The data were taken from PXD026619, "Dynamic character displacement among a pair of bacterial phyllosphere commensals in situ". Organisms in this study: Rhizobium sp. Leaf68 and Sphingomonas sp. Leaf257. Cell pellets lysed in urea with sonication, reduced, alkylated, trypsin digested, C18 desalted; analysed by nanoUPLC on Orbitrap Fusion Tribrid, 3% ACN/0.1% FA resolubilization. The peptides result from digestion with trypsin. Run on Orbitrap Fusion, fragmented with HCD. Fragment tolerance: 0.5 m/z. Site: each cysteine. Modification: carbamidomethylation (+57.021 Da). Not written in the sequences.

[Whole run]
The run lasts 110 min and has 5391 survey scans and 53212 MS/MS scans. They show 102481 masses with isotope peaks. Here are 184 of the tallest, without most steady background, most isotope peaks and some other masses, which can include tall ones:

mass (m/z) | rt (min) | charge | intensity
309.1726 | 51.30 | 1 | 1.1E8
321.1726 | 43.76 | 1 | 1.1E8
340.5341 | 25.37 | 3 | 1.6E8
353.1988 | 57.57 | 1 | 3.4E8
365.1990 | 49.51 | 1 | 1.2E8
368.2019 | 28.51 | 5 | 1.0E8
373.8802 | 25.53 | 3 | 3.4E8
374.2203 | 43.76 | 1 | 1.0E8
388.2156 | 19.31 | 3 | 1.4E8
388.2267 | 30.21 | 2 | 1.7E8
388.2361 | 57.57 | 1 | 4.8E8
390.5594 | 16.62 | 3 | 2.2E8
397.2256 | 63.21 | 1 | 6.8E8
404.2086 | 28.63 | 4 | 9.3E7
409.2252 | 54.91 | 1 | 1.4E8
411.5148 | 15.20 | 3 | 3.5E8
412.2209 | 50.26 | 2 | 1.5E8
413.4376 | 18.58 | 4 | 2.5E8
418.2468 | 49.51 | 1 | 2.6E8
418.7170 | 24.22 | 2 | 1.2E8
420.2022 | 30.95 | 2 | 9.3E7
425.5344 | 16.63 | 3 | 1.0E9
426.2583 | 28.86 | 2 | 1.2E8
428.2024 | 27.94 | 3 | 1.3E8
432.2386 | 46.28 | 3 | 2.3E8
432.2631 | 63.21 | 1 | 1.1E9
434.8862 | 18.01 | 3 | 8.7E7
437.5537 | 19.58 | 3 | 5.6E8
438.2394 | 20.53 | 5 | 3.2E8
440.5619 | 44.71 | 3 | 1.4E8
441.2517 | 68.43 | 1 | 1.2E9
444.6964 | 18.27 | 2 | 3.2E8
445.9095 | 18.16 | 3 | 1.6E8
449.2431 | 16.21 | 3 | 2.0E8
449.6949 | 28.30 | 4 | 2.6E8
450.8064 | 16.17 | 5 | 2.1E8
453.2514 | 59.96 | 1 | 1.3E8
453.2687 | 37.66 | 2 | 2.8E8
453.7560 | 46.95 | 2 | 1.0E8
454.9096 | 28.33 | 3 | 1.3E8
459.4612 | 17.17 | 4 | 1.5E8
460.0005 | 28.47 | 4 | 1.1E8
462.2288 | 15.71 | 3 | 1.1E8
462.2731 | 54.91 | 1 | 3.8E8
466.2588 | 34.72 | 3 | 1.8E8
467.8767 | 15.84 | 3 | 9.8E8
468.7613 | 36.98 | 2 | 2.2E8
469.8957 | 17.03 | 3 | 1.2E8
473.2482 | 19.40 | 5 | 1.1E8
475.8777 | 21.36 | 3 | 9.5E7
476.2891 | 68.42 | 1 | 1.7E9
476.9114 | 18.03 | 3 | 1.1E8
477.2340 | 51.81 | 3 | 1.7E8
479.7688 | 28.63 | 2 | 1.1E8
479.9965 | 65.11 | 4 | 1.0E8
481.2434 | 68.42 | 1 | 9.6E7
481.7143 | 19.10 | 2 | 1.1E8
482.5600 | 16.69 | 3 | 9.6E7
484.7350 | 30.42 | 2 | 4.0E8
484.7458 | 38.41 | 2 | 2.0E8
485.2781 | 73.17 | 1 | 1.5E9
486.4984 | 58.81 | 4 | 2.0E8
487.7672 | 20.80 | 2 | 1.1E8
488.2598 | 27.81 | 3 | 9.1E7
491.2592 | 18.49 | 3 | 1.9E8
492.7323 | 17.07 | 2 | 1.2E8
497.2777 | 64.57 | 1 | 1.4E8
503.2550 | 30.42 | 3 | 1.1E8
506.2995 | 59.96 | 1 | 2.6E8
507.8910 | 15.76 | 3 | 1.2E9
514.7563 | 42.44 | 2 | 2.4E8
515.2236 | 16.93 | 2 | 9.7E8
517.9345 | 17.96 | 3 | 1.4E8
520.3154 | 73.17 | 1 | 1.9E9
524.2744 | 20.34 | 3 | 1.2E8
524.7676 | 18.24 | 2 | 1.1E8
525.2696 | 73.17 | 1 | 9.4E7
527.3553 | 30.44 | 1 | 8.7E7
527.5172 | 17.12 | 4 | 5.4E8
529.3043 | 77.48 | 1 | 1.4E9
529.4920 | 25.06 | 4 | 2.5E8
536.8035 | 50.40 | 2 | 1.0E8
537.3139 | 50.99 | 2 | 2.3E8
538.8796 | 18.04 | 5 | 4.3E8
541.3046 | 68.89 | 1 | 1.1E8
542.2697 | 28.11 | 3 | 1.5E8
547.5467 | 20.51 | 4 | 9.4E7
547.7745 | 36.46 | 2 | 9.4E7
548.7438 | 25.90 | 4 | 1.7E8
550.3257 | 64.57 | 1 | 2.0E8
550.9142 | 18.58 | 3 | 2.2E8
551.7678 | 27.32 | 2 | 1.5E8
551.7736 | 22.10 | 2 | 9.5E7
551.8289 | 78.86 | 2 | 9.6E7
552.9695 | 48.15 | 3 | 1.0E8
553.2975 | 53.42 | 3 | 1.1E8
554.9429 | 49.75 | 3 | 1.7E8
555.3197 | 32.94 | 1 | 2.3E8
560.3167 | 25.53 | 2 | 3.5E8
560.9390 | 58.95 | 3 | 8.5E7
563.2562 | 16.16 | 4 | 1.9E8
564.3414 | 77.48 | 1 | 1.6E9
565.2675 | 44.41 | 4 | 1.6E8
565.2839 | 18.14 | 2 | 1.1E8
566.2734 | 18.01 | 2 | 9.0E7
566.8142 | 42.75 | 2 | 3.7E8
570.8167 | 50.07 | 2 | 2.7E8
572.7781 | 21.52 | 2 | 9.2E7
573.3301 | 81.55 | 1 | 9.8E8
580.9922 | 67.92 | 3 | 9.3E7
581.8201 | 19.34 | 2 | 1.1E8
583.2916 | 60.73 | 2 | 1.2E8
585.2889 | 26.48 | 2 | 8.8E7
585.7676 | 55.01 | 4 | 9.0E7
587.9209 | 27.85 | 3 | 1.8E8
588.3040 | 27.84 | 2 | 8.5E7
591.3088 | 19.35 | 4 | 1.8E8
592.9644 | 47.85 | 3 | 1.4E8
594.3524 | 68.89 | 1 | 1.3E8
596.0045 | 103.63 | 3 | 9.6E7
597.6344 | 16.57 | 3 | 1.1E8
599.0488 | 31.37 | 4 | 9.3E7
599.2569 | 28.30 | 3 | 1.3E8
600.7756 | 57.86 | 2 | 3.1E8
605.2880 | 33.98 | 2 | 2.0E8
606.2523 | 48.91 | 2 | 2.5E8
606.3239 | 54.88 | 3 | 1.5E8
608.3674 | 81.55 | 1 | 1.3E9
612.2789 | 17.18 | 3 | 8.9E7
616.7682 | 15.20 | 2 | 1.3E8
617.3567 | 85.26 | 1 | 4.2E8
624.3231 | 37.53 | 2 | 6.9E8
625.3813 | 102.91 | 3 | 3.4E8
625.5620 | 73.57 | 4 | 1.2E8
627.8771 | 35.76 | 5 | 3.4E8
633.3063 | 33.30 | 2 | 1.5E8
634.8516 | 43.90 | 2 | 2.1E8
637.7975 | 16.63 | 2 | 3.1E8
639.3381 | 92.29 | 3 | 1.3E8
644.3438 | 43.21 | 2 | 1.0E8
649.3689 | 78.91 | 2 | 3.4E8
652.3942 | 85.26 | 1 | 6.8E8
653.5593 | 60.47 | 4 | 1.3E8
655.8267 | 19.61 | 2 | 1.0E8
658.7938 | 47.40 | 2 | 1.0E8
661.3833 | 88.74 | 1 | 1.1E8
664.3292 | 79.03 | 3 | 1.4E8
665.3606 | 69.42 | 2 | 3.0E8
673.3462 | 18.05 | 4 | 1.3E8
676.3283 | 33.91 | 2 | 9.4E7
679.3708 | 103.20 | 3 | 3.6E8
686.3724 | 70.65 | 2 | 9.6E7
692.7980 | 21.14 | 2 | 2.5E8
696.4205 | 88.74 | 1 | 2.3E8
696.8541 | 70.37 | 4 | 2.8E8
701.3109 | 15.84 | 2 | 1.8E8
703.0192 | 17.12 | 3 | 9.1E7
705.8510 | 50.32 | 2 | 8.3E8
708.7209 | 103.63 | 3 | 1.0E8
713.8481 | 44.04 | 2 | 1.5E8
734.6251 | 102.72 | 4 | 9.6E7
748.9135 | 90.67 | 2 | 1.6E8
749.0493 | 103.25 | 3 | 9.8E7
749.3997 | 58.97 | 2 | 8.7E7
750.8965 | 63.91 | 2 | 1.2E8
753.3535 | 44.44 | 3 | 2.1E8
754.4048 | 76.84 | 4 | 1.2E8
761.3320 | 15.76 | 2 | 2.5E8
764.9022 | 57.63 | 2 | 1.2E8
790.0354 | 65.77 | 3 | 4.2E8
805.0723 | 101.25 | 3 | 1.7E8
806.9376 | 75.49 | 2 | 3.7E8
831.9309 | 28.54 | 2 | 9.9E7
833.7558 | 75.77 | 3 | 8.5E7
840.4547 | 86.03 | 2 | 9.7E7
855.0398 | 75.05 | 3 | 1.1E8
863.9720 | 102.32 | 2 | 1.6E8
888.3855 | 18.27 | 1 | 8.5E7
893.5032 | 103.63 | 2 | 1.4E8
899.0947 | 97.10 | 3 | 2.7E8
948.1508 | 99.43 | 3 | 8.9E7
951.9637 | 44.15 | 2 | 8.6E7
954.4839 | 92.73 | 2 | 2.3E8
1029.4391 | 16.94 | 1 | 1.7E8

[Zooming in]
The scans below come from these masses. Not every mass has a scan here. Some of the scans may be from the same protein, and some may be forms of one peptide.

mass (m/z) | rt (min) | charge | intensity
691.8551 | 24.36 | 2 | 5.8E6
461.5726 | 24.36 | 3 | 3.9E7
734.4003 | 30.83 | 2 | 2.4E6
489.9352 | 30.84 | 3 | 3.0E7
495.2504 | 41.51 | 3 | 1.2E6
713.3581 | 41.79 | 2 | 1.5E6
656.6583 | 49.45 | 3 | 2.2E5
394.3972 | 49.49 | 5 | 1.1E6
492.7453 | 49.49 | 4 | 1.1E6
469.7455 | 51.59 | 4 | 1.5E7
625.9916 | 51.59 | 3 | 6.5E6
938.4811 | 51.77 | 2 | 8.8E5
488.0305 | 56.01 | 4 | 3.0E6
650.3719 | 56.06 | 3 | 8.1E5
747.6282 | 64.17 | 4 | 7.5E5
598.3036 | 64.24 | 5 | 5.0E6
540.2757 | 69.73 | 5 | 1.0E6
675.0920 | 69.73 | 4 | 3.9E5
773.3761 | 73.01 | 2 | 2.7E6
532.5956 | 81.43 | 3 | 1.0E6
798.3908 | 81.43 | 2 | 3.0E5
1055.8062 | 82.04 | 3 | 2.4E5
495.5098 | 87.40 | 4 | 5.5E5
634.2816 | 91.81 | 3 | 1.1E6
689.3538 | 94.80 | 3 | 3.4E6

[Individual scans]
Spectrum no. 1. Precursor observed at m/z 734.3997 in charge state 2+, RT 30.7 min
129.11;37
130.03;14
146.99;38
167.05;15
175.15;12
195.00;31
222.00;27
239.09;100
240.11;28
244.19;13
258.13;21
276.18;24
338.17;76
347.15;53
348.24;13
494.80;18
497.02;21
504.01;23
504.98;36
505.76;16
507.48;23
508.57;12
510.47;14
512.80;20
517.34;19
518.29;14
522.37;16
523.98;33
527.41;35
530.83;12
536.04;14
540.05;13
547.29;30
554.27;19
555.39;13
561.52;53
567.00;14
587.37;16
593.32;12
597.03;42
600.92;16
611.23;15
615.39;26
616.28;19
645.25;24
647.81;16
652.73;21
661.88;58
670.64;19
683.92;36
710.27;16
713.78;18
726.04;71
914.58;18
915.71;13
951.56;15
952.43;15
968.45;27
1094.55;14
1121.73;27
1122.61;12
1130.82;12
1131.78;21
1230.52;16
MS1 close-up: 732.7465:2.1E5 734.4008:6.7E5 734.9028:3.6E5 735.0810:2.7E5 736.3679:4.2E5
Matched peaks:
- 146.99: y1
- 276.18: y2
- 347.15: y3
- 517.34: y5
- 645.25: y6
- 914.58: y8
- 615.39: y11 2+
- 683.92: y12 2+
- 239.09: b2
- 338.17: b3
- 554.27: b5
- 710.27: b6
- 951.56: b8
- 504.98: b9 2+
- 1121.73: b10
- 561.52: b10 2+
- 597.03: b11 2+
- 129.11: y1-H2O
- 258.13: y2-H2O
- 915.71: y8 isotope
- 1122.61: b10 isotope
Leading candidate: THVTDRLQGIAEK
Confidence in the match: 99%
Could also be: none in contention
From: Ribosome hibernation promoting factor (raiA, A0A7Y7UQ84, Sphingomonas sanguinis)

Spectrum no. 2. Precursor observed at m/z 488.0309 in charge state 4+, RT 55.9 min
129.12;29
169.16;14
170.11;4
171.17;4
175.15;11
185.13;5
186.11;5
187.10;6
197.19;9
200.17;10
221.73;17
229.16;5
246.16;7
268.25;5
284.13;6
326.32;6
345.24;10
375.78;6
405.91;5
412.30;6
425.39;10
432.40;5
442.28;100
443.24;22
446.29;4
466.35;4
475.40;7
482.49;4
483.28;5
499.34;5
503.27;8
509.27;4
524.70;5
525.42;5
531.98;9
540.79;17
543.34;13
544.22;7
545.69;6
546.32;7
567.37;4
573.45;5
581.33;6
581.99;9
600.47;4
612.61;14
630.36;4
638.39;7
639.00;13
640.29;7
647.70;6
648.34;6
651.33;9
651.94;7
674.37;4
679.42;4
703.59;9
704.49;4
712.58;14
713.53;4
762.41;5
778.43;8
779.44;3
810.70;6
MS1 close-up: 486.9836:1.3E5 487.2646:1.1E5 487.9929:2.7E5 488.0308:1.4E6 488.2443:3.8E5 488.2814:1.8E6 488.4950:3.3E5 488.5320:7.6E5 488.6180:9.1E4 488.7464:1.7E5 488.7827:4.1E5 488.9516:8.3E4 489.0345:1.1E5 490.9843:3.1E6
Matched peaks:
- 175.15: y1
- 246.16: y2
- 345.24: y3
- 442.28: y4
- 221.73: y4 2+
- 543.34: y5
- 674.37: y6
- 200.17: b2
- 483.28: b5
- 581.33: b12 2+
- 638.39: b13 2+
- 229.16: y2-NH3
- 612.61: y12-H2O 2+
- 443.24: y4 isotope
Leading candidate: KAPGEKPVAVIANMTPVAR
Confidence in the match: 99%
Could also be: none in contention
From: 1,4-alpha-glucan branching enzyme GlgB (glgB, A0A147J6T5, Sphingomonas sanguinis)

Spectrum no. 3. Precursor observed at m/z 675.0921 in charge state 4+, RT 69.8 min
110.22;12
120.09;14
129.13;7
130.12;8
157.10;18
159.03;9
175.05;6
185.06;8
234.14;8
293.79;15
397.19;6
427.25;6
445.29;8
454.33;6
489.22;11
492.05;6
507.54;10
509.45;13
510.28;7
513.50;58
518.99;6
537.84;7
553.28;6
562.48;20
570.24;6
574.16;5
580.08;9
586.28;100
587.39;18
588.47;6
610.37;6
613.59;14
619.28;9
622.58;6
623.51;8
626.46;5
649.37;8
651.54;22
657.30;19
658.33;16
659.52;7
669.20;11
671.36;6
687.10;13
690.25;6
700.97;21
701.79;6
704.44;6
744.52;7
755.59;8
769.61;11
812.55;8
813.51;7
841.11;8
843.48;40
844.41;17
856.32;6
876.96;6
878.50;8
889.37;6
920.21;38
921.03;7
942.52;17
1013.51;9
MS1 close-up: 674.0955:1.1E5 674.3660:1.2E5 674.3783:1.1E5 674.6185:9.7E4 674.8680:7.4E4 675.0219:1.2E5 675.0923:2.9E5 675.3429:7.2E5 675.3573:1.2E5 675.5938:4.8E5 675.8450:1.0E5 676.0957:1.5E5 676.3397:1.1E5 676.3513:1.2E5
Matched peaks:
- 175.05: y1
- 489.22: y4
- 586.28: y5
- 293.79: y5 2+
- 657.30: y6
- 843.48: y7
- 942.52: y8
- 1013.51: y9
- 812.55: y15 2+
- 841.11: y16 2+
- 397.19: b4
- 510.28: b5
- 889.37: b8
- 445.29: b8 2+
- 509.45: b9 2+
- 537.84: b10 2+
- 651.54: b13 2+
- 700.97: b14 2+
- 769.61: b15 2+
- 513.50: b15 3+
- 562.48: b16 3+
- 878.50: b17 2+
- 619.28: b18 3+
- 157.10: y1-H2O
- 120.09: imm F
- 159.03: imm W
- 844.41: y7 isotope
Leading candidate: MGAHLIEHQGVAGVHFAVWAPNAER
Confidence in the match: 99%
Could also be: none in contention
From: 1,4-alpha-glucan branching enzyme GlgB (glgB, A0A147J6T5, Sphingomonas sanguinis)

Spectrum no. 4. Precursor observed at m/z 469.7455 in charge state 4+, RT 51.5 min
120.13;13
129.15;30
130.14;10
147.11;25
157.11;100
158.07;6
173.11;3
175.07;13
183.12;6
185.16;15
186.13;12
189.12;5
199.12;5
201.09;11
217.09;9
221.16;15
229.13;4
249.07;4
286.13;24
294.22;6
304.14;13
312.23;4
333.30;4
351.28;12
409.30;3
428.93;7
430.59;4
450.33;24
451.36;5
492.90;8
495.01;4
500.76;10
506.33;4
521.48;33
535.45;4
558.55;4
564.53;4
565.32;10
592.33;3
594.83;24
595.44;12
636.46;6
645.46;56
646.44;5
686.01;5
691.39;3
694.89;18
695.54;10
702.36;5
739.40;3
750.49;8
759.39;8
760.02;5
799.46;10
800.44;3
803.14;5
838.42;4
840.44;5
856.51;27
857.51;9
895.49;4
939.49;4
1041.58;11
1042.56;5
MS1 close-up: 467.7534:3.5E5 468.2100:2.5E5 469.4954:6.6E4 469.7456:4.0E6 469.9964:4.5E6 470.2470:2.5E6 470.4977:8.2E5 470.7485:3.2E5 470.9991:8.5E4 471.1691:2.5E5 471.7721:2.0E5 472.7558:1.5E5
Matched peaks:
- 147.11: y1
- 294.22: y2
- 351.28: y3
- 450.33: y4
- 565.32: y5
- 702.36: y6
- 799.46: y7
- 856.51: y8
- 428.93: y8 2+
- 492.90: y9 2+
- 1041.58: y10
- 521.48: y10 2+
- 594.83: y11 2+
- 645.46: y12 2+
- 694.89: y13 2+
- 759.39: y14 2+
- 803.14: y15 2+
- 185.16: b2
- 129.15: y1-H2O
- 333.30: y3-H2O
- 838.42: y8-H2O
- 750.49: y14-H2O 2+
- 157.11: a2
- 120.13: imm F
- 451.36: y4 isotope
- 800.44: y7 isotope
- 857.51: y8 isotope
- 1042.56: y10 isotope
Leading candidate: AISSEVTFGKGPHDVGFK
Confidence in the match: 99%
Could also be: none in contention
From: Ribosome hibernation promoting factor (raiA, A0A7Y7UQ84, Sphingomonas sanguinis)

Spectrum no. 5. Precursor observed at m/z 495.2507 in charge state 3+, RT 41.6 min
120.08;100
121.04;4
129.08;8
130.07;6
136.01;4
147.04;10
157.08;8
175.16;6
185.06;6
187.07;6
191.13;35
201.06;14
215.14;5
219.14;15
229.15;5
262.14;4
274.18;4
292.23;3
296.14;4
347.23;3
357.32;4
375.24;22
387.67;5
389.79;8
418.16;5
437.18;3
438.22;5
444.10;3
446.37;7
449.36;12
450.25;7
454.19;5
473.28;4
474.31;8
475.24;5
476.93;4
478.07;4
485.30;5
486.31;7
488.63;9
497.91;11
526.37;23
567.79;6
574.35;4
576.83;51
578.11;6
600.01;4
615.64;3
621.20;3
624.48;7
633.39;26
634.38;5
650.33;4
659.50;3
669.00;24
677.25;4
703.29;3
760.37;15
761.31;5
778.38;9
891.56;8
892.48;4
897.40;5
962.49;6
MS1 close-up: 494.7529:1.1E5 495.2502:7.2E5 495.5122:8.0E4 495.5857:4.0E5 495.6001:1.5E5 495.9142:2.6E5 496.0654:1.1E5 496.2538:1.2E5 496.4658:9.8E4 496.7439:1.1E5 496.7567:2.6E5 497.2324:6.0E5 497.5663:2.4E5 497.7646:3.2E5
Matched peaks:
- 147.04: y1
- 375.24: y3
- 703.29: y6
- 760.37: y7
- 897.40: y8
- 449.36: y8 2+
- 497.91: y9 2+
- 526.37: y10 2+
- 576.83: y11 2+
- 633.39: y12 2+
- 669.00: y13 2+
- 219.14: b2
- 129.08: y1-H2O
- 485.30: y4-H2O
- 201.06: b2-H2O
- 191.13: a2
- 120.08: imm F
- 761.31: y7 isotope
Leading candidate: FAITGPHGAEQPMK
Confidence in the match: 99%
Could also be: none in contention
From: 1,4-alpha-glucan branching enzyme GlgB (glgB, A0A147J6T5, Sphingomonas sanguinis)

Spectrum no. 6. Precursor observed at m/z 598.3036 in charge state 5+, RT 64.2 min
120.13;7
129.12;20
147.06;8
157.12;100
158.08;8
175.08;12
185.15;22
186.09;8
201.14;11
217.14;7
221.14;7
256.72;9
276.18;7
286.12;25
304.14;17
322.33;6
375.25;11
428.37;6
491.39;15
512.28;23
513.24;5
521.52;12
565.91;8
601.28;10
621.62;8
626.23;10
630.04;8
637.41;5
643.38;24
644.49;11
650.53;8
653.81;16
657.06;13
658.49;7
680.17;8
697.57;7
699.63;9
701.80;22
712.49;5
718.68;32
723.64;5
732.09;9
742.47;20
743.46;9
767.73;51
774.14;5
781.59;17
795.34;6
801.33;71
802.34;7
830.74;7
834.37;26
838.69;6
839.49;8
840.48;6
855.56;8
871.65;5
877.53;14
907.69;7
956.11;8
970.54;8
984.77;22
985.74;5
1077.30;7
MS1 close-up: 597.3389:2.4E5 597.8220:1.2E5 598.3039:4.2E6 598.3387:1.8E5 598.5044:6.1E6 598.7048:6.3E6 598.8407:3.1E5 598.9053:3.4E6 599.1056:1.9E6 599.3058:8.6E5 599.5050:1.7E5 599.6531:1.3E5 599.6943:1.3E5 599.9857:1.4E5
Against scan 4, the neutral mass is about 1111.53 Da heavier. Shared peaks include that scan's b2. Shifted by that mass, divided by the ion's charge: that scan's y8 2+ to 984.77 (y17 2+ here), y10 2+ to 1077.30 (y19 2+ here).
Matched peaks:
- 175.08: y1
- 276.18: y2
- 375.25: y3
- 512.28: y4
- 256.72: y4 2+
- 643.38: y5
- 322.33: y5 2+
- 742.47: y6
- 855.56: y7
- 428.37: y7 2+
- 970.54: y8
- 565.91: y9 2+
- 630.04: y10 2+
- 732.09: y12 2+
- 781.59: y13 2+
- 521.52: y13 3+
- 907.69: y15 2+
- 956.11: y16 2+
- 984.77: y17 2+
- 699.63: y18 3+
- 1077.30: y19 2+
- 718.68: y19 3+
- 767.73: y20 3+
- 801.33: y21 3+
- 834.37: y22 3+
- 185.15: b2
- 626.23: y5-NH3
- 157.12: a2 or y1-H2O
- 120.13: imm F
- 513.24: y4 isotope
- 644.49: y5 isotope
- 743.46: y6 isotope
Leading candidate: AISSEVTFGKGPHDVGFKCDIVMHVTR
Confidence in the match: 99%
Could also be: none in contention
From: Ribosome hibernation promoting factor (raiA, A0A7Y7UQ84, Sphingomonas sanguinis)

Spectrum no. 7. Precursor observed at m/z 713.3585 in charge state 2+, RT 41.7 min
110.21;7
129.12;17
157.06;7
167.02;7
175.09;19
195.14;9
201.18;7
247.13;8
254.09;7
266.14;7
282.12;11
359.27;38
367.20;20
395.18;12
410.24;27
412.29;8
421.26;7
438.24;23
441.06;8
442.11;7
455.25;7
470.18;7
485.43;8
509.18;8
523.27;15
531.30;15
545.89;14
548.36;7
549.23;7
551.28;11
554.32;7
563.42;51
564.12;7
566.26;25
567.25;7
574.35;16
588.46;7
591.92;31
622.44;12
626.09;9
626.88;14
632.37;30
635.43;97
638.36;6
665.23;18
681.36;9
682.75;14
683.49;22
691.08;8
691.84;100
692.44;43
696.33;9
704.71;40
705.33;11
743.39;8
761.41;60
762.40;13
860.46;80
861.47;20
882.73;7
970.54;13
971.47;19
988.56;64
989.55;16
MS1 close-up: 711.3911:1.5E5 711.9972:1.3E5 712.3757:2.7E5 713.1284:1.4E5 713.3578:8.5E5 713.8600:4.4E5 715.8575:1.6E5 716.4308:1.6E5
Matched peaks:
- 175.09: y1
- 359.27: y3
- 531.30: y5
- 632.37: y6
- 761.41: y7
- 860.46: y8
- 988.56: y9
- 563.42: y10 2+
- 591.92: y11 2+
- 635.43: y12 2+
- 438.24: b4
- 566.26: b5
- 665.23: b6
- 743.39: y7-H2O
- 970.54: y9-H2O
- 971.47: y9-NH3
- 554.32: y10-H2O 2+
- 548.36: b5-H2O
- 549.23: b5-NH3
- 129.12: a1
- 410.24: a4
- 704.71: precursor-H2O 2+
- 110.21: imm H
- 567.25: b5 isotope
- 762.40: y7 isotope
- 861.47: y8 isotope
- 989.55: y9 isotope
Leading candidate: [Carbamyl]-ISGHQVETGDALR
Confidence in the match: 85%
Could also be: another sequence or form, probability 15%
From: Ribosome hibernation promoting factor (raiA, A0A7Y7UQ84, Sphingomonas sanguinis)

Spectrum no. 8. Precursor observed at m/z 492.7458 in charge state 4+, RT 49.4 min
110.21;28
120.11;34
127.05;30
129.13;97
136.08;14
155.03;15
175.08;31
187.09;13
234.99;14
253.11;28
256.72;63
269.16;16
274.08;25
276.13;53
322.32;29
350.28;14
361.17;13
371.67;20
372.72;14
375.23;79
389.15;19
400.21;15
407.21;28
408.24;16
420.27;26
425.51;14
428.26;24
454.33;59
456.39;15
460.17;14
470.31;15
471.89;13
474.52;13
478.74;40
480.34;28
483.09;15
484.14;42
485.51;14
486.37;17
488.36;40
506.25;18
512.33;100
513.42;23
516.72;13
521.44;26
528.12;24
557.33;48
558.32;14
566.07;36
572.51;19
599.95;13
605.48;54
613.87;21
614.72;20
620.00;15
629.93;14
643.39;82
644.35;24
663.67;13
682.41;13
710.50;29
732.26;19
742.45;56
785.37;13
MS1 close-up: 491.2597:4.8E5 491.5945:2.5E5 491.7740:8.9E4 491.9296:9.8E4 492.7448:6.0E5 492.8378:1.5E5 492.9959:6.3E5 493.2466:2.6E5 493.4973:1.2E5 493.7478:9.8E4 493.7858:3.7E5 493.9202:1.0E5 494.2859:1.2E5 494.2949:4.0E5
Relative to scan 6, this peptide measures about 1019.53 Da lighter. Shared peaks include that scan's y4, y4 2+, y5, y5 2+, y6, y7 2+, y9 2+ and y10 2+.
Matched peaks:
- 175.08: y1
- 276.13: y2
- 375.23: y3
- 512.33: y4
- 256.72: y4 2+
- 643.39: y5
- 322.32: y5 2+
- 742.45: y6
- 428.26: y7 2+
- 566.07: y9 2+
- 629.93: y10 2+
- 155.03: b2
- 407.21: b4
- 506.25: b5
- 557.33: b10 2+
- 613.87: b11 2+
- 389.15: b4-H2O
- 127.05: a2
- 682.41: a7
- 605.48: y15 3+ or b11-NH3 2+
- 110.21: imm H
- 120.11: imm F
- 513.42: y4 isotope
- 644.35: y5 isotope
Leading candidate: GPHDVGFKCDIVMHVTR
Confidence in the match: 99%
Could also be: none in contention
From: Ribosome hibernation promoting factor (raiA, A0A7Y7UQ84, Sphingomonas sanguinis)

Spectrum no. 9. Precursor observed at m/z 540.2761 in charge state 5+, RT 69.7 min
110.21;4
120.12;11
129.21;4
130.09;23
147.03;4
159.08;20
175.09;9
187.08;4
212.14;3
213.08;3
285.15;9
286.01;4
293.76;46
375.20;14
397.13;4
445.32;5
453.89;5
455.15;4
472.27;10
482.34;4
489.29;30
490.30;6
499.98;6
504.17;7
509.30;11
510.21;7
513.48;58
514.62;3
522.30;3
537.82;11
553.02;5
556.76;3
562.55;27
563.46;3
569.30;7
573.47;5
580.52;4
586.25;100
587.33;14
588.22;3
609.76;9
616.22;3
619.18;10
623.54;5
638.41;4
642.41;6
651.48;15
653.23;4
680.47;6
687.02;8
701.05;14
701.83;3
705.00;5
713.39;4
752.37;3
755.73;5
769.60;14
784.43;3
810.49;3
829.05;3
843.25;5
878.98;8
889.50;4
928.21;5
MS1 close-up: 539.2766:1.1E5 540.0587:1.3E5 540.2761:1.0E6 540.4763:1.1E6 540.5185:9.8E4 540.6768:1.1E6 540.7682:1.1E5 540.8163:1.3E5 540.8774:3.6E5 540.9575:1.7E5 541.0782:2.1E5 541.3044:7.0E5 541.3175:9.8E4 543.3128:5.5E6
The same neutral mass as scan 3, in a different charge state and at about the same time. Recurring here: scan 3's b15 2+, b15 3+, b16 3+, b18 3+, y1, y4, y5 and y5 2+.
Matched peaks:
- 175.09: y1
- 375.20: y3
- 489.29: y4
- 586.25: y5
- 293.76: y5 2+
- 397.13: b4
- 752.37: b7
- 889.50: b8
- 537.82: b10 2+
- 651.48: b13 2+
- 701.05: b14 2+
- 769.60: b15 2+
- 513.48: b15 3+
- 562.55: b16 3+
- 619.18: b18 3+
- 509.30: b9 2+ or y14 3+
- 120.12: imm F
- 159.08: imm W
- 490.30: y4 isotope
Leading candidate: MGAHLIEHQGVAGVHFAVWAPNAER
Confidence in the match: 99%
Could also be: none in contention
From: 1,4-alpha-glucan branching enzyme GlgB (glgB, A0A147J6T5, Sphingomonas sanguinis)

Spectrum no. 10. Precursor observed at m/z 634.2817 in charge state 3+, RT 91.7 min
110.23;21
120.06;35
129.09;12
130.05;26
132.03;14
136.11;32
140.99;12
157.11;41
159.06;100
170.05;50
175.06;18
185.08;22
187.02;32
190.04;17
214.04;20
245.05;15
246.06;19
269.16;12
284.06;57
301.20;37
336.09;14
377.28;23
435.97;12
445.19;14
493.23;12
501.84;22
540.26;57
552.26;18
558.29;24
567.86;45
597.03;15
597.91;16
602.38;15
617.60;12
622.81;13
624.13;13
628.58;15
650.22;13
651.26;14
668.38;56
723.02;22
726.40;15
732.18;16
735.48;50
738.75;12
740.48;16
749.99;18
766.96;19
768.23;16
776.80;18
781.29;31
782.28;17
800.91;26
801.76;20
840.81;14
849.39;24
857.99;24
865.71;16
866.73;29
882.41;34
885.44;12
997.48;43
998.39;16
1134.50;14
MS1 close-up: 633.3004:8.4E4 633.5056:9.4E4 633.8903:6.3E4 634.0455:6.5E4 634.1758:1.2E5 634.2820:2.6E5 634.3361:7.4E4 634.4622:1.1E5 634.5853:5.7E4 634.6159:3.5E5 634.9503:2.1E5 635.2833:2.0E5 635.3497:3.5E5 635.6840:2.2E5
Matched peaks:
- 175.06: y1
- 246.06: y2
- 377.28: y3
- 540.26: y4
- 668.38: y5
- 781.29: y6
- 882.41: y7
- 997.48: y8
- 1134.50: y9
- 567.86: y9 2+
- 735.48: y12 2+
- 800.91: y13 2+
- 857.99: y14 2+
- 301.20: b2
- 617.60: b10 2+
- 157.11: y1-H2O
- 650.22: y5-H2O
- 651.26: y5-NH3
- 284.06: b2-NH3
- 628.58: precursor-H2O 3+
- 110.23: imm H
- 120.06: imm F
- 136.11: imm Y
- 159.06: imm W
- 782.28: y6 isotope
- 998.39: y8 isotope
Leading candidate: WNMGFMHDTLQYMAR
Confidence in the match: 99%
Could also be: none in contention
From: 1,4-alpha-glucan branching enzyme GlgB (glgB, A0A147J6T5, Sphingomonas sanguinis)

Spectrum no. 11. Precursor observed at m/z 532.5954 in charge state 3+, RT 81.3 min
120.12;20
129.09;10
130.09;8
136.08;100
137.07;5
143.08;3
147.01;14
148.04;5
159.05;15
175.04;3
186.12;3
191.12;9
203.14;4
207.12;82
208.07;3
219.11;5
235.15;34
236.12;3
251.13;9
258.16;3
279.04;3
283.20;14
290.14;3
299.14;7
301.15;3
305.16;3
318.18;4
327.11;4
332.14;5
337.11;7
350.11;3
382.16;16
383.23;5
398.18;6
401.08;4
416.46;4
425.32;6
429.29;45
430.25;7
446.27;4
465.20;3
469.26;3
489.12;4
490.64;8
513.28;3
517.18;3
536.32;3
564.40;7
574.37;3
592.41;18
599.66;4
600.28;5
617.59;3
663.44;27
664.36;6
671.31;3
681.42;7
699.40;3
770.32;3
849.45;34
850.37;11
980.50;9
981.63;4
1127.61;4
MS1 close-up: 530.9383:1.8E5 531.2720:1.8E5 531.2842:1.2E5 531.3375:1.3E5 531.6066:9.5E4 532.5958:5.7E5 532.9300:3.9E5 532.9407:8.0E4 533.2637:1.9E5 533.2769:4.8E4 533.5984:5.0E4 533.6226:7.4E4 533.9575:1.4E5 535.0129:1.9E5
Matched peaks:
- 147.01: y1
- 429.29: y4
- 592.41: y5
- 663.44: y6
- 849.45: y7
- 425.32: y7 2+
- 980.50: y8
- 490.64: y8 2+
- 1127.61: y9
- 564.40: y9 2+
- 681.42: y11 2+
- 235.15: b2
- 398.18: b3
- 469.26: b4
- 129.09: y1-H2O
- 258.16: y2-NH3
- 574.37: y5-H2O
- 207.12: a2
- 120.12: imm F
- 136.08: imm Y
- 159.05: imm W
- 430.25: y4 isotope
- 664.36: y6 isotope
- 850.37: y7 isotope
- 981.63: y8 isotope
Leading candidate: AYYAFMWAYPGKK
Confidence in the match: 99%
Could also be: none in contention
From: 1,4-alpha-glucan branching enzyme GlgB (glgB, A0A147J6T5, Sphingomonas sanguinis)

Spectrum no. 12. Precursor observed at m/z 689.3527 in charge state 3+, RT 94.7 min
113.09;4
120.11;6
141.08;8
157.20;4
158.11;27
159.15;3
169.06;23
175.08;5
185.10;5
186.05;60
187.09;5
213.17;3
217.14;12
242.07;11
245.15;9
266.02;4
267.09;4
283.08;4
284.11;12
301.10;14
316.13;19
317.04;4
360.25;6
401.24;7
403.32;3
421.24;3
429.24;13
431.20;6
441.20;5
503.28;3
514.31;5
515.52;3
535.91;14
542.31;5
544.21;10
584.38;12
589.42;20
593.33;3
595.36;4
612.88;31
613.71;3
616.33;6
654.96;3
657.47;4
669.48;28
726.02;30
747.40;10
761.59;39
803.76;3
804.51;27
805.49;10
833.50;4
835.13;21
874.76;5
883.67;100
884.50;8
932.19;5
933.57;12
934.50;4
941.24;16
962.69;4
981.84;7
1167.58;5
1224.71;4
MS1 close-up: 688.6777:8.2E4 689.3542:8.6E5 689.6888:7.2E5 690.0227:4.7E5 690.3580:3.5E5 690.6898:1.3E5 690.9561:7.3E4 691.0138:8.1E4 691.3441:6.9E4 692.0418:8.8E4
Matched peaks:
- 175.08: y1
- 593.33: y5
- 747.40: y7
- 804.51: y8
- 933.57: y9
- 535.91: y10 2+
- 1167.58: y11
- 584.38: y11 2+
- 1224.71: y12
- 612.88: y12 2+
- 669.48: y13 2+
- 726.02: y14 2+
- 761.59: y15 2+
- 835.13: y16 2+
- 883.67: y17 2+
- 589.42: y17 3+
- 941.24: y18 2+
- 186.05: b2
- 301.10: b3
- 616.33: b6
- 169.06: b2-NH3
- 283.08: b3-H2O
- 284.11: b3-NH3
- 158.11: a2 or y1-NH3
- 120.11: imm F
- 805.49: y8 isotope
- 934.50: y9 isotope
Leading candidate: NADPFALLGPHEGPGGTFLR
Confidence in the match: 99%
Could also be: none in contention
From: 1,4-alpha-glucan branching enzyme GlgB (glgB, A0A147J6T5, Sphingomonas sanguinis)

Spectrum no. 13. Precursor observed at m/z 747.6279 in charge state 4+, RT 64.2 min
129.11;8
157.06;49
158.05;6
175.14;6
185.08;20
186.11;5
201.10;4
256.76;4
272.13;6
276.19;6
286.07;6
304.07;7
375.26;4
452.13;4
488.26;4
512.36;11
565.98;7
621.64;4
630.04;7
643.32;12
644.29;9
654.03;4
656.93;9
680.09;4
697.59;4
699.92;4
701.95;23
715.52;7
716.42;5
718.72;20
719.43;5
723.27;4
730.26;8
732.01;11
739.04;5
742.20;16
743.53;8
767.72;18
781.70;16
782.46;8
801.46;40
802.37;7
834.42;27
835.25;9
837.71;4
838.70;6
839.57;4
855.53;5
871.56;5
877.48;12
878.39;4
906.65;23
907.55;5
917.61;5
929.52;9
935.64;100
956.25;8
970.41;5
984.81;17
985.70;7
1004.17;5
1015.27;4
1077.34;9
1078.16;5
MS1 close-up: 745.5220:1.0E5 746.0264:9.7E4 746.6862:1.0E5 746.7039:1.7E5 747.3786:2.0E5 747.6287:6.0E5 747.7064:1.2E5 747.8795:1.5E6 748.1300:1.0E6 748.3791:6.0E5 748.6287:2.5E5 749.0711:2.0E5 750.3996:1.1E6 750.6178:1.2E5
The same neutral mass as scan 6, in a different charge state and at about the same time. The peaks in common include that scan's y7, y8, y12 2+, y13 2+, y17 2+, y20 3+, y21 3+ and y22 3+.
Matched peaks:
- 175.14: y1
- 276.19: y2
- 375.26: y3
- 512.36: y4
- 643.32: y5
- 742.20: y6
- 855.53: y7
- 970.41: y8
- 732.01: y12 2+
- 781.70: y13 2+
- 984.81: y17 2+
- 767.72: y20 3+
- 801.46: y21 3+
- 834.42: y22 3+
- 185.08: b2
- 272.13: b3
- 488.26: b5
- 929.52: b18 2+
- 157.06: a2 or y1-H2O
- 1077.34: b11 or y19 2+
Leading candidate: AISSEVTFGKGPHDVGFKCDIVMHVTR
Confidence in the match: 99%
Could also be: none in contention
From: Ribosome hibernation promoting factor (raiA, A0A7Y7UQ84, Sphingomonas sanguinis)

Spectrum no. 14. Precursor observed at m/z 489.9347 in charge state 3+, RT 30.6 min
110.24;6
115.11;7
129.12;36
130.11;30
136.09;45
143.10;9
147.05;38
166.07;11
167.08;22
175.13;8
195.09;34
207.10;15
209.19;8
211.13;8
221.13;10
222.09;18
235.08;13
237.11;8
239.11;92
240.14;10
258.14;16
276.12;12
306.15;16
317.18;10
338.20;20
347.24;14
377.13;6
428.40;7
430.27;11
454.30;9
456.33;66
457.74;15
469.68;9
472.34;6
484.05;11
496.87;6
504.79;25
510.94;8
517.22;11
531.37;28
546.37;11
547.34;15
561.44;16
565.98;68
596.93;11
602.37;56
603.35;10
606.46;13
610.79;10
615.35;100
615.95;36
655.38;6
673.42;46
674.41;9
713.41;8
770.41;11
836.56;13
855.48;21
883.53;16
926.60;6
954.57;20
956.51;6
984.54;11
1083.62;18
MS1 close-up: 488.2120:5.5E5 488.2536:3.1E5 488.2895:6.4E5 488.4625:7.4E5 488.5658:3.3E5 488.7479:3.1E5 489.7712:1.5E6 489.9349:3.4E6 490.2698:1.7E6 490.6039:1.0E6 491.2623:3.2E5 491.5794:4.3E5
Same neutral mass as scan 1, at another charge and at about the same time. The peaks in common include that scan's b9 2+, b10 2+, b11 2+, y1, y2, y3, y5 and y11 2+.
Matched peaks:
- 147.05: y1
- 276.12: y2
- 347.24: y3
- 517.22: y5
- 457.74: y8 2+
- 565.98: y10 2+
- 615.35: y11 2+
- 456.33: y12 3+
- 239.11: b2
- 338.20: b3
- 504.79: b9 2+
- 561.44: b10 2+
- 596.93: b11 2+
- 129.12: y1-H2O
- 258.14: y2-H2O
- 606.46: y11-H2O 2+
- 221.13: b2-H2O
- 211.13: a2
- 484.05: precursor-H2O 3+
- 110.24: imm H
Leading candidate: THVTDRLQGIAEK
Confidence in the match: 99%
Could also be: none in contention
From: Ribosome hibernation promoting factor (raiA, A0A7Y7UQ84, Sphingomonas sanguinis)

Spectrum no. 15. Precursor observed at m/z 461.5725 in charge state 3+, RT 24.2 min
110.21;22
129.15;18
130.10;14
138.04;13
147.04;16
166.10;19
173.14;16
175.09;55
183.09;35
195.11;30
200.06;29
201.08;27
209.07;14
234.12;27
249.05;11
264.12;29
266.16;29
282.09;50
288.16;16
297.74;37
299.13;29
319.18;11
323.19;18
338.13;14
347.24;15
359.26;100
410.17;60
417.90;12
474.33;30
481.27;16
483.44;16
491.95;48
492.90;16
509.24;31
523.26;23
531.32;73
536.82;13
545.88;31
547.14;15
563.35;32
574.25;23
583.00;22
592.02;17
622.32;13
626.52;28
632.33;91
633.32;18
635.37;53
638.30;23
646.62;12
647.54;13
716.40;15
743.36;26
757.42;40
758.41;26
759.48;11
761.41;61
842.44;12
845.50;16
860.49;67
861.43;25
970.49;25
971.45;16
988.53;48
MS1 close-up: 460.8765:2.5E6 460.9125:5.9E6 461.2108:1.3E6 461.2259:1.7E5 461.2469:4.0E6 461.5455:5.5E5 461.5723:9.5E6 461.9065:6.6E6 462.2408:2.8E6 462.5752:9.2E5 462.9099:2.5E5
Compared with scan 7, the neutral mass is about 43.01 Da lighter. Recurring here: that scan's y5, y6, y7, y8, y9, y10 2+, y11 2+ and y12 2+. Shifted by that mass: scan 7's b5 to 523.26, b6 to 622.32.
Matched peaks:
- 175.09: y1
- 288.16: y2
- 359.26: y3
- 474.33: y4
- 531.32: y5
- 266.16: y5 2+
- 632.33: y6
- 761.41: y7
- 860.49: y8
- 988.53: y9
- 563.35: y10 2+
- 592.02: y11 2+
- 635.37: y12 2+
- 523.26: b5
- 622.32: b6
- 743.36: y7-H2O
- 842.44: y8-H2O
- 970.49: y9-H2O
- 583.00: y11-H2O 2+
- 626.52: y12-H2O 2+
- 183.09: b2-H2O
- 173.14: a2
- 110.21: imm H
- 633.32: y6 isotope
- 861.43: y8 isotope
- 971.45: y9-H2O isotope
Leading candidate: ISGHQVETGDALR
Confidence in the match: 99%
Could also be: none in contention
From: Ribosome hibernation promoting factor (raiA, A0A7Y7UQ84, Sphingomonas sanguinis)

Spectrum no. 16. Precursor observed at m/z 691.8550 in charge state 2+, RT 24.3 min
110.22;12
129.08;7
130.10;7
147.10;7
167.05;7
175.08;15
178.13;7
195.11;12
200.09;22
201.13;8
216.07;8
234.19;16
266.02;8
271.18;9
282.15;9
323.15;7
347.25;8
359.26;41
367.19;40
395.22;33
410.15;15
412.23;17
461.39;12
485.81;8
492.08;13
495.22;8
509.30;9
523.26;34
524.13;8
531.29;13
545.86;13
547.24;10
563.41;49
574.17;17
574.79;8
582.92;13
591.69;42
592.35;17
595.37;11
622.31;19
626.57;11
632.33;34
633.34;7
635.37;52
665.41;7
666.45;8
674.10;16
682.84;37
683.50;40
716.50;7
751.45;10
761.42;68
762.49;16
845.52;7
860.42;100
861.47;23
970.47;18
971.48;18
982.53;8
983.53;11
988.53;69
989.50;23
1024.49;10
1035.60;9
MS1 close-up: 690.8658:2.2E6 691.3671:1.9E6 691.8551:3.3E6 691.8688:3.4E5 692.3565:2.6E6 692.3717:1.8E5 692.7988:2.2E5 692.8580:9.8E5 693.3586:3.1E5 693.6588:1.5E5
Same neutral mass as scan 15, at another charge and at about the same time. Recurring here: scan 15's y5, y6, y7, y8, y9, y10 2+, y11 2+ and y12 2+.
Matched peaks:
- 175.08: y1
- 359.26: y3
- 531.29: y5
- 632.33: y6
- 761.42: y7
- 860.42: y8
- 988.53: y9
- 563.41: y10 2+
- 591.69: y11 2+
- 635.37: y12 2+
- 201.13: b2
- 395.22: b4
- 523.26: b5
- 622.31: b6
- 751.45: b7
- 1024.49: b10
- 271.18: y2-NH3
- 970.47: y9-H2O
- 971.48: y9-NH3
- 485.81: y9-H2O 2+
- 495.22: a5
- 367.19: a4 or b7-H2O 2+
- 682.84: precursor-H2O 2+
- 110.22: imm H
- 524.13: b5 isotope
- 633.34: y6 isotope
- 762.49: y7 isotope
- 861.47: y8 isotope
- 989.50: y9 isotope
Leading candidate: ISGHQVETGDALR
Confidence in the match: 99%
Could also be: none in contention
From: Ribosome hibernation promoting factor (raiA, A0A7Y7UQ84, Sphingomonas sanguinis)

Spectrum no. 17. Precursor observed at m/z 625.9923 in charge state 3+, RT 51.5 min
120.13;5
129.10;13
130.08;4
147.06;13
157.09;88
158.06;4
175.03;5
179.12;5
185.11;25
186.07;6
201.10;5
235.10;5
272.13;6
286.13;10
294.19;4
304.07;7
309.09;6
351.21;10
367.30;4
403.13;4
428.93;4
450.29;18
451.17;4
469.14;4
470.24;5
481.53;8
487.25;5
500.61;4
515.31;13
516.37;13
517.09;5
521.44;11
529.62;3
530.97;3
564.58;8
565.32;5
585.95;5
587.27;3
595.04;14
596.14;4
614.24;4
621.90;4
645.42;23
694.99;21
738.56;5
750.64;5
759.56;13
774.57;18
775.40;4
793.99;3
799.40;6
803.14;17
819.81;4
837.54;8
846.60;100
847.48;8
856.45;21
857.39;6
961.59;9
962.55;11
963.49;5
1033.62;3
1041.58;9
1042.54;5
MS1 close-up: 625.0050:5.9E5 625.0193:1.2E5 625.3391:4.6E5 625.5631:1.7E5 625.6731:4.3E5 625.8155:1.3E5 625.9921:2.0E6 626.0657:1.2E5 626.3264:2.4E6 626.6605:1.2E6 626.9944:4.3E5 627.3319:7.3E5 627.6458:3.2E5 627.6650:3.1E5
Same neutral mass as scan 4, in a different charge state and at about the same time. The peaks in common include scan 4's y8, y10, y10 2+, y11 2+, y12 2+, y13 2+, y14 2+ and y15 2+.
Matched peaks:
- 147.06: y1
- 294.19: y2
- 351.21: y3
- 450.29: y4
- 565.32: y5
- 799.40: y7
- 856.45: y8
- 1041.58: y10
- 521.44: y10 2+
- 595.04: y11 2+
- 645.42: y12 2+
- 694.99: y13 2+
- 759.56: y14 2+
- 803.14: y15 2+
- 846.60: y16 2+
- 564.58: y16 3+
- 185.11: b2
- 272.13: b3
- 587.27: b6
- 129.10: y1-H2O
- 837.54: y16-H2O 2+
- 470.24: b5-H2O
- 157.09: a2
- 120.13: imm F
- 451.17: y4 isotope
- 857.39: y8 isotope
- 1042.54: y10 isotope
Leading candidate: AISSEVTFGKGPHDVGFK
Confidence in the match: 99%
Could also be: none in contention
From: Ribosome hibernation promoting factor (raiA, A0A7Y7UQ84, Sphingomonas sanguinis)

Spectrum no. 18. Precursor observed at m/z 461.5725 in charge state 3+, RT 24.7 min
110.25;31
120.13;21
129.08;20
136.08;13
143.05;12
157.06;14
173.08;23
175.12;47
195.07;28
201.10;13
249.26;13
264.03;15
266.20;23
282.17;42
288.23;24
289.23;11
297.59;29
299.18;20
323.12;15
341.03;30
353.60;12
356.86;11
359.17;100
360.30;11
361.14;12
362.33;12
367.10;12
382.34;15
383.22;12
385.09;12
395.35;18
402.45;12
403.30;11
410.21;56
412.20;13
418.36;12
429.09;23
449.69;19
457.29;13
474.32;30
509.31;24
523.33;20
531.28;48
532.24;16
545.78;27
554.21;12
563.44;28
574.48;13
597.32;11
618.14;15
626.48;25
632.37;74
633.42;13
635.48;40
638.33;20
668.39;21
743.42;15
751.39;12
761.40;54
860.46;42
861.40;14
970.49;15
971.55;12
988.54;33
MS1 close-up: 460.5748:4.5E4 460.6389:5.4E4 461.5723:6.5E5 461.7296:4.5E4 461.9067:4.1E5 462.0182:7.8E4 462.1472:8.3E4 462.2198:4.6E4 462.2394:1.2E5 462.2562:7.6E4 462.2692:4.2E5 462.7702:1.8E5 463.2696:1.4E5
The same precursor as scan 15 and at about the same time. The peaks in common include scan 15's y5, y5 2+, y6, y7, y8, y9, y10 2+ and y12 2+.
Matched peaks:
- 175.12: y1
- 288.23: y2
- 359.17: y3
- 474.32: y4
- 531.28: y5
- 266.20: y5 2+
- 632.37: y6
- 761.40: y7
- 860.46: y8
- 988.54: y9
- 563.44: y10 2+
- 635.48: y12 2+
- 201.10: b2
- 523.33: b5
- 751.39: b7
- 457.29: y4-NH3
- 173.08: a2
- 110.25: imm H
- 360.30: y3 isotope
- 532.24: y5 isotope
- 633.42: y6 isotope
- 861.40: y8 isotope
Leading candidate: ISGHQVETGDALR
Confidence in the match: 99%
Could also be: none in contention
From: Ribosome hibernation promoting factor (raiA, A0A7Y7UQ84, Sphingomonas sanguinis)

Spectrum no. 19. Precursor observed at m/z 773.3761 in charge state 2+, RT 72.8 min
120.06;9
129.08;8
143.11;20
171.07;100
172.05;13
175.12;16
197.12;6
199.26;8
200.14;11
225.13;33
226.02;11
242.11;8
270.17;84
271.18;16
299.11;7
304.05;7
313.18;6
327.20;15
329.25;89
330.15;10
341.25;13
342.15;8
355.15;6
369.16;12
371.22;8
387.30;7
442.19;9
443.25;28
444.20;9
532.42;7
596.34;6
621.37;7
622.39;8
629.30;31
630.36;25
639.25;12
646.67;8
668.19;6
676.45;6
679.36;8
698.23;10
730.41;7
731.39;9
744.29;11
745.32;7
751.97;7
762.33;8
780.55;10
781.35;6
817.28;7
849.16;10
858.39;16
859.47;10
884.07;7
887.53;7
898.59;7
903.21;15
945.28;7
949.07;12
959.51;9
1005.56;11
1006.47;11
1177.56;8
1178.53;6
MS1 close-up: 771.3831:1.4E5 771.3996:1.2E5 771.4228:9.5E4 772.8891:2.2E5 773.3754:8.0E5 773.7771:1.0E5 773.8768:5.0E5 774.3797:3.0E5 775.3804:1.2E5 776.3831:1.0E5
Matched peaks:
- 175.12: y1
- 329.25: y3
- 443.25: y4
- 629.30: y5
- 744.29: y6
- 858.39: y7
- 1005.56: y8
- 1177.56: y10
- 639.25: y11 2+
- 171.07: b2
- 270.17: b3
- 369.16: b4
- 679.36: y12-H2O 2+
- 143.11: a2
- 242.11: a3
- 341.25: a4
- 120.06: imm F
- 444.20: y4 isotope
- 745.32: y6 isotope
- 859.47: y7 isotope
- 1178.53: y10 isotope
Leading candidate: VAVVGDFNDWNPGR
Confidence in the match: 99%
Could also be: none in contention
From: 1,4-alpha-glucan branching enzyme GlgB (glgB, A0A147J6T5, Sphingomonas sanguinis)

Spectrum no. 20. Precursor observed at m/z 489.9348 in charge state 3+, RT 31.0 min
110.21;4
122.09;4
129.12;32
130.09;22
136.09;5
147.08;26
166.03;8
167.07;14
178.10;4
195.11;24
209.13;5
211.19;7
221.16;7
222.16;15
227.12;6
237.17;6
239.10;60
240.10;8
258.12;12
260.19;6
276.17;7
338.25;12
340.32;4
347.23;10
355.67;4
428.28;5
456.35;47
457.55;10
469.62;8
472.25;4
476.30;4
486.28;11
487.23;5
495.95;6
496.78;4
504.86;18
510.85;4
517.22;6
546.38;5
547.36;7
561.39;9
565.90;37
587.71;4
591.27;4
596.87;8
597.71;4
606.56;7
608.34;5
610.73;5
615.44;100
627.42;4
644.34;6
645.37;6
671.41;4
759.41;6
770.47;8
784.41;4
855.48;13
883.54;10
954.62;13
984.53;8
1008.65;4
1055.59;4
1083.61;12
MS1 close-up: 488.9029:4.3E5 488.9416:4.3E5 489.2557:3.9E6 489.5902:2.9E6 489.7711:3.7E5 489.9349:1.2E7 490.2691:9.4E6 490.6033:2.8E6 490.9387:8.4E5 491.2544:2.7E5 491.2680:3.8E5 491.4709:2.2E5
Same precursor as scan 14 and at about the same time. Recurring here: scan 14's b11 2+, y1, y2, y3, y5, y10 2+, y11 2+ and y12 3+.
Matched peaks:
- 147.08: y1
- 276.17: y2
- 347.23: y3
- 517.22: y5
- 565.90: y10 2+
- 615.44: y11 2+
- 456.35: y12 3+
- 239.10: b2
- 338.25: b3
- 355.67: b6 2+
- 476.30: b8 2+
- 1008.65: b9
- 504.86: b9 2+
- 561.39: b10 2+
- 596.87: b11 2+
- 129.12: y1-H2O
- 258.12: y2-H2O
- 221.16: b2-H2O
- 110.21: imm H
Leading candidate: THVTDRLQGIAEK
Confidence in the match: 99%
Could also be: none in contention
From: Ribosome hibernation promoting factor (raiA, A0A7Y7UQ84, Sphingomonas sanguinis)

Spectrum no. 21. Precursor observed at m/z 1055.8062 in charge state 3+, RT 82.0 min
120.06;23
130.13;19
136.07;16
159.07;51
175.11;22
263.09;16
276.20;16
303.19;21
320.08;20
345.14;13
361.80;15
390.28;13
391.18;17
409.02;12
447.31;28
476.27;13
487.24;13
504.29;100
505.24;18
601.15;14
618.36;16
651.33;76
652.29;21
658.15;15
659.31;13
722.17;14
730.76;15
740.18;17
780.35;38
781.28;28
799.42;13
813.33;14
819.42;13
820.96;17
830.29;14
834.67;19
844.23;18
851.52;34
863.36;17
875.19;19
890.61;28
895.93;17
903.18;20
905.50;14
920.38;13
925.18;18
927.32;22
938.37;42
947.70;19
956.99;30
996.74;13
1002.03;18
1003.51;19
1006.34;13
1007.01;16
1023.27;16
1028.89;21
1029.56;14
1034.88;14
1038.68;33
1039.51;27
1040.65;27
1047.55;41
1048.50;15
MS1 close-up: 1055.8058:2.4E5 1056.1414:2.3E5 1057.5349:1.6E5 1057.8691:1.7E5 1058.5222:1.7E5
Matched peaks: no ion series assigned
Leading candidate: no peptide assigned

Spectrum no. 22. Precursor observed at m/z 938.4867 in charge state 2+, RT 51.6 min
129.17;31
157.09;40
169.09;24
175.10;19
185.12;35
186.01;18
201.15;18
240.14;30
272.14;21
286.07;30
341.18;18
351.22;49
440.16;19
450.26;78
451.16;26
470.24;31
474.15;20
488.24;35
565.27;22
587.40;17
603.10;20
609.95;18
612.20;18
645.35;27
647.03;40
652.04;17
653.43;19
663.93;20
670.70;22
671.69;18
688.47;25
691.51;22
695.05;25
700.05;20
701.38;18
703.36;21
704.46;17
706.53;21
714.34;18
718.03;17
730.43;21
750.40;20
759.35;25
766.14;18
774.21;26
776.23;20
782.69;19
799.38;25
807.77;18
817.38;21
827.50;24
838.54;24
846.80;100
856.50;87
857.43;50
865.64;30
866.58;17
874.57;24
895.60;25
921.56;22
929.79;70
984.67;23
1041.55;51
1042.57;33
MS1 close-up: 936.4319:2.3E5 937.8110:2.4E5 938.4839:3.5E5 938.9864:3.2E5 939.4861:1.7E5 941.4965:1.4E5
The same neutral mass as scan 17, at another charge and at about the same time. Recurring here: scan 17's y5, y7, y8, y10, y12 2+, y13 2+, y14 2+ and y16 2+.
Matched peaks:
- 351.22: y3
- 450.26: y4
- 565.27: y5
- 799.38: y7
- 856.50: y8
- 984.67: y9
- 1041.55: y10
- 645.35: y12 2+
- 695.05: y13 2+
- 759.35: y14 2+
- 846.80: y16 2+
- 185.12: b2
- 272.14: b3
- 488.24: b5
- 587.40: b6
- 688.47: b7
- 129.17: y1-H2O
- 341.18: b4-H2O
- 470.24: b5-H2O
- 817.38: b8-H2O
- 157.09: a2
- 929.79: precursor-H2O 2+
- 451.16: y4 isotope
- 857.43: y8 isotope
- 1042.57: y10 isotope
Leading candidate: AISSEVTFGKGPHDVGFK
Confidence in the match: 99%
Could also be: none in contention
From: Ribosome hibernation promoting factor (raiA, A0A7Y7UQ84, Sphingomonas sanguinis)

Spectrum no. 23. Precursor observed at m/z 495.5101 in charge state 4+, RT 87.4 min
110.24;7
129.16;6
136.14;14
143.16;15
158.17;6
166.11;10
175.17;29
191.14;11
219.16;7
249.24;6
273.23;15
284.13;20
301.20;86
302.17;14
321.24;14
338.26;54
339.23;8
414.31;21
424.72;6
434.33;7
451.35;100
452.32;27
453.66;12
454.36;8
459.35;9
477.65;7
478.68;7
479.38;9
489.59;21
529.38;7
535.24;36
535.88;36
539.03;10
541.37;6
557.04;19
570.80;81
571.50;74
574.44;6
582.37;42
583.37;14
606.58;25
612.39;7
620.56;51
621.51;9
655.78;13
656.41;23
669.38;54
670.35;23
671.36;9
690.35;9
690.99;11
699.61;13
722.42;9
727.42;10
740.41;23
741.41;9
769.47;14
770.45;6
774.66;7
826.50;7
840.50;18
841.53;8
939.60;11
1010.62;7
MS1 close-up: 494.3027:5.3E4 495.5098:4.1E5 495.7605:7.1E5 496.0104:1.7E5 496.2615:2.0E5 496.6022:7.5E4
Matched peaks:
- 175.17: y1
- 338.26: y2
- 451.35: y3
- 582.37: y4
- 669.38: y5
- 740.41: y6
- 301.20: b2
- 414.31: b3
- 529.38: b4
- 535.24: b9 2+
- 570.80: b10 2+
- 620.56: b11 2+
- 655.78: b12 2+
- 699.61: b13 2+
- 158.17: y1-NH3
- 321.24: y2-NH3
- 434.33: y3-NH3
- 722.42: y6-H2O
- 774.66: y14-H2O 2+
- 273.23: a2
- 110.24: imm H
- 136.14: imm Y
- 452.32: y3 isotope
- 583.37: y4 isotope
- 670.35: y5 isotope
- 741.41: y6 isotope
Leading candidate: YHIDGLRVDAVASMLYR
Confidence in the match: 99%
Could also be: none in contention
From: 1,4-alpha-glucan branching enzyme GlgB (glgB, A0A147J6T5, Sphingomonas sanguinis)

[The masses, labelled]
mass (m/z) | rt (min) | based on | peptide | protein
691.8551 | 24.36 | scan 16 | ISGHQVETGDALR | raiA
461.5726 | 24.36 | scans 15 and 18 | ISGHQVETGDALR | raiA
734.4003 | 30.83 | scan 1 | THVTDRLQGIAEK | raiA
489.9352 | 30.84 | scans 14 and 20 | THVTDRLQGIAEK | raiA
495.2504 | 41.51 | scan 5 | FAITGPHGAEQPMK | glgB
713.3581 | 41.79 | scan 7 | [Carbamyl]-ISGHQVETGDALR | raiA
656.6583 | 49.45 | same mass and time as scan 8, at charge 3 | GPHDVGFKCDIVMHVTR | raiA
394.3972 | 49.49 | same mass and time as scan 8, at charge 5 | GPHDVGFKCDIVMHVTR | raiA
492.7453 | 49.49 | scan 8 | GPHDVGFKCDIVMHVTR | raiA
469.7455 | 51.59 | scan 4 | AISSEVTFGKGPHDVGFK | raiA
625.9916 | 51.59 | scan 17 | AISSEVTFGKGPHDVGFK | raiA
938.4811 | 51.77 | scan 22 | AISSEVTFGKGPHDVGFK | raiA
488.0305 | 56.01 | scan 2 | KAPGEKPVAVIANMTPVAR | glgB
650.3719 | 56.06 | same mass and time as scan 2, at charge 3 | KAPGEKPVAVIANMTPVAR | glgB
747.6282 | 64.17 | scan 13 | AISSEVTFGKGPHDVGFKCDIVMHVTR | raiA
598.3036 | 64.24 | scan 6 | AISSEVTFGKGPHDVGFKCDIVMHVTR | raiA
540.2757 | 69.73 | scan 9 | MGAHLIEHQGVAGVHFAVWAPNAER | glgB
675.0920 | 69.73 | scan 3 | MGAHLIEHQGVAGVHFAVWAPNAER | glgB
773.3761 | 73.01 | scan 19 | VAVVGDFNDWNPGR | glgB
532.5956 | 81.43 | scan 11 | AYYAFMWAYPGKK | glgB
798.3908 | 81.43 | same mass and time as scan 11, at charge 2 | AYYAFMWAYPGKK | glgB
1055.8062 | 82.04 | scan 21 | not assigned | -
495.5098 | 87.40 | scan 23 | YHIDGLRVDAVASMLYR | glgB
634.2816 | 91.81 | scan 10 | WNMGFMHDTLQYMAR | glgB
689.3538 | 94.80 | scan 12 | NADPFALLGPHEGPGGTFLR | glgB

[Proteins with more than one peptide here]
- Scans 1, 4, 6, 7, 8, 13, 14, 15, 16, 17, 18, 20 and 22: 5 peptides of Ribosome hibernation promoting factor (raiA, A0A7Y7UQ84, Sphingomonas sanguinis). These scans cover residues 5-30 and 35-61 of its 196 residues.
- Scans 2, 3, 5, 9, 10, 11, 12, 19 and 23: 8 peptides of 1,4-alpha-glucan branching enzyme GlgB (glgB, A0A147J6T5, Sphingomonas sanguinis). These scans cover residues 16-35, 120-158, 185-198, 396-412, 480-494, 551-563 and 641-659 of its 717 residues.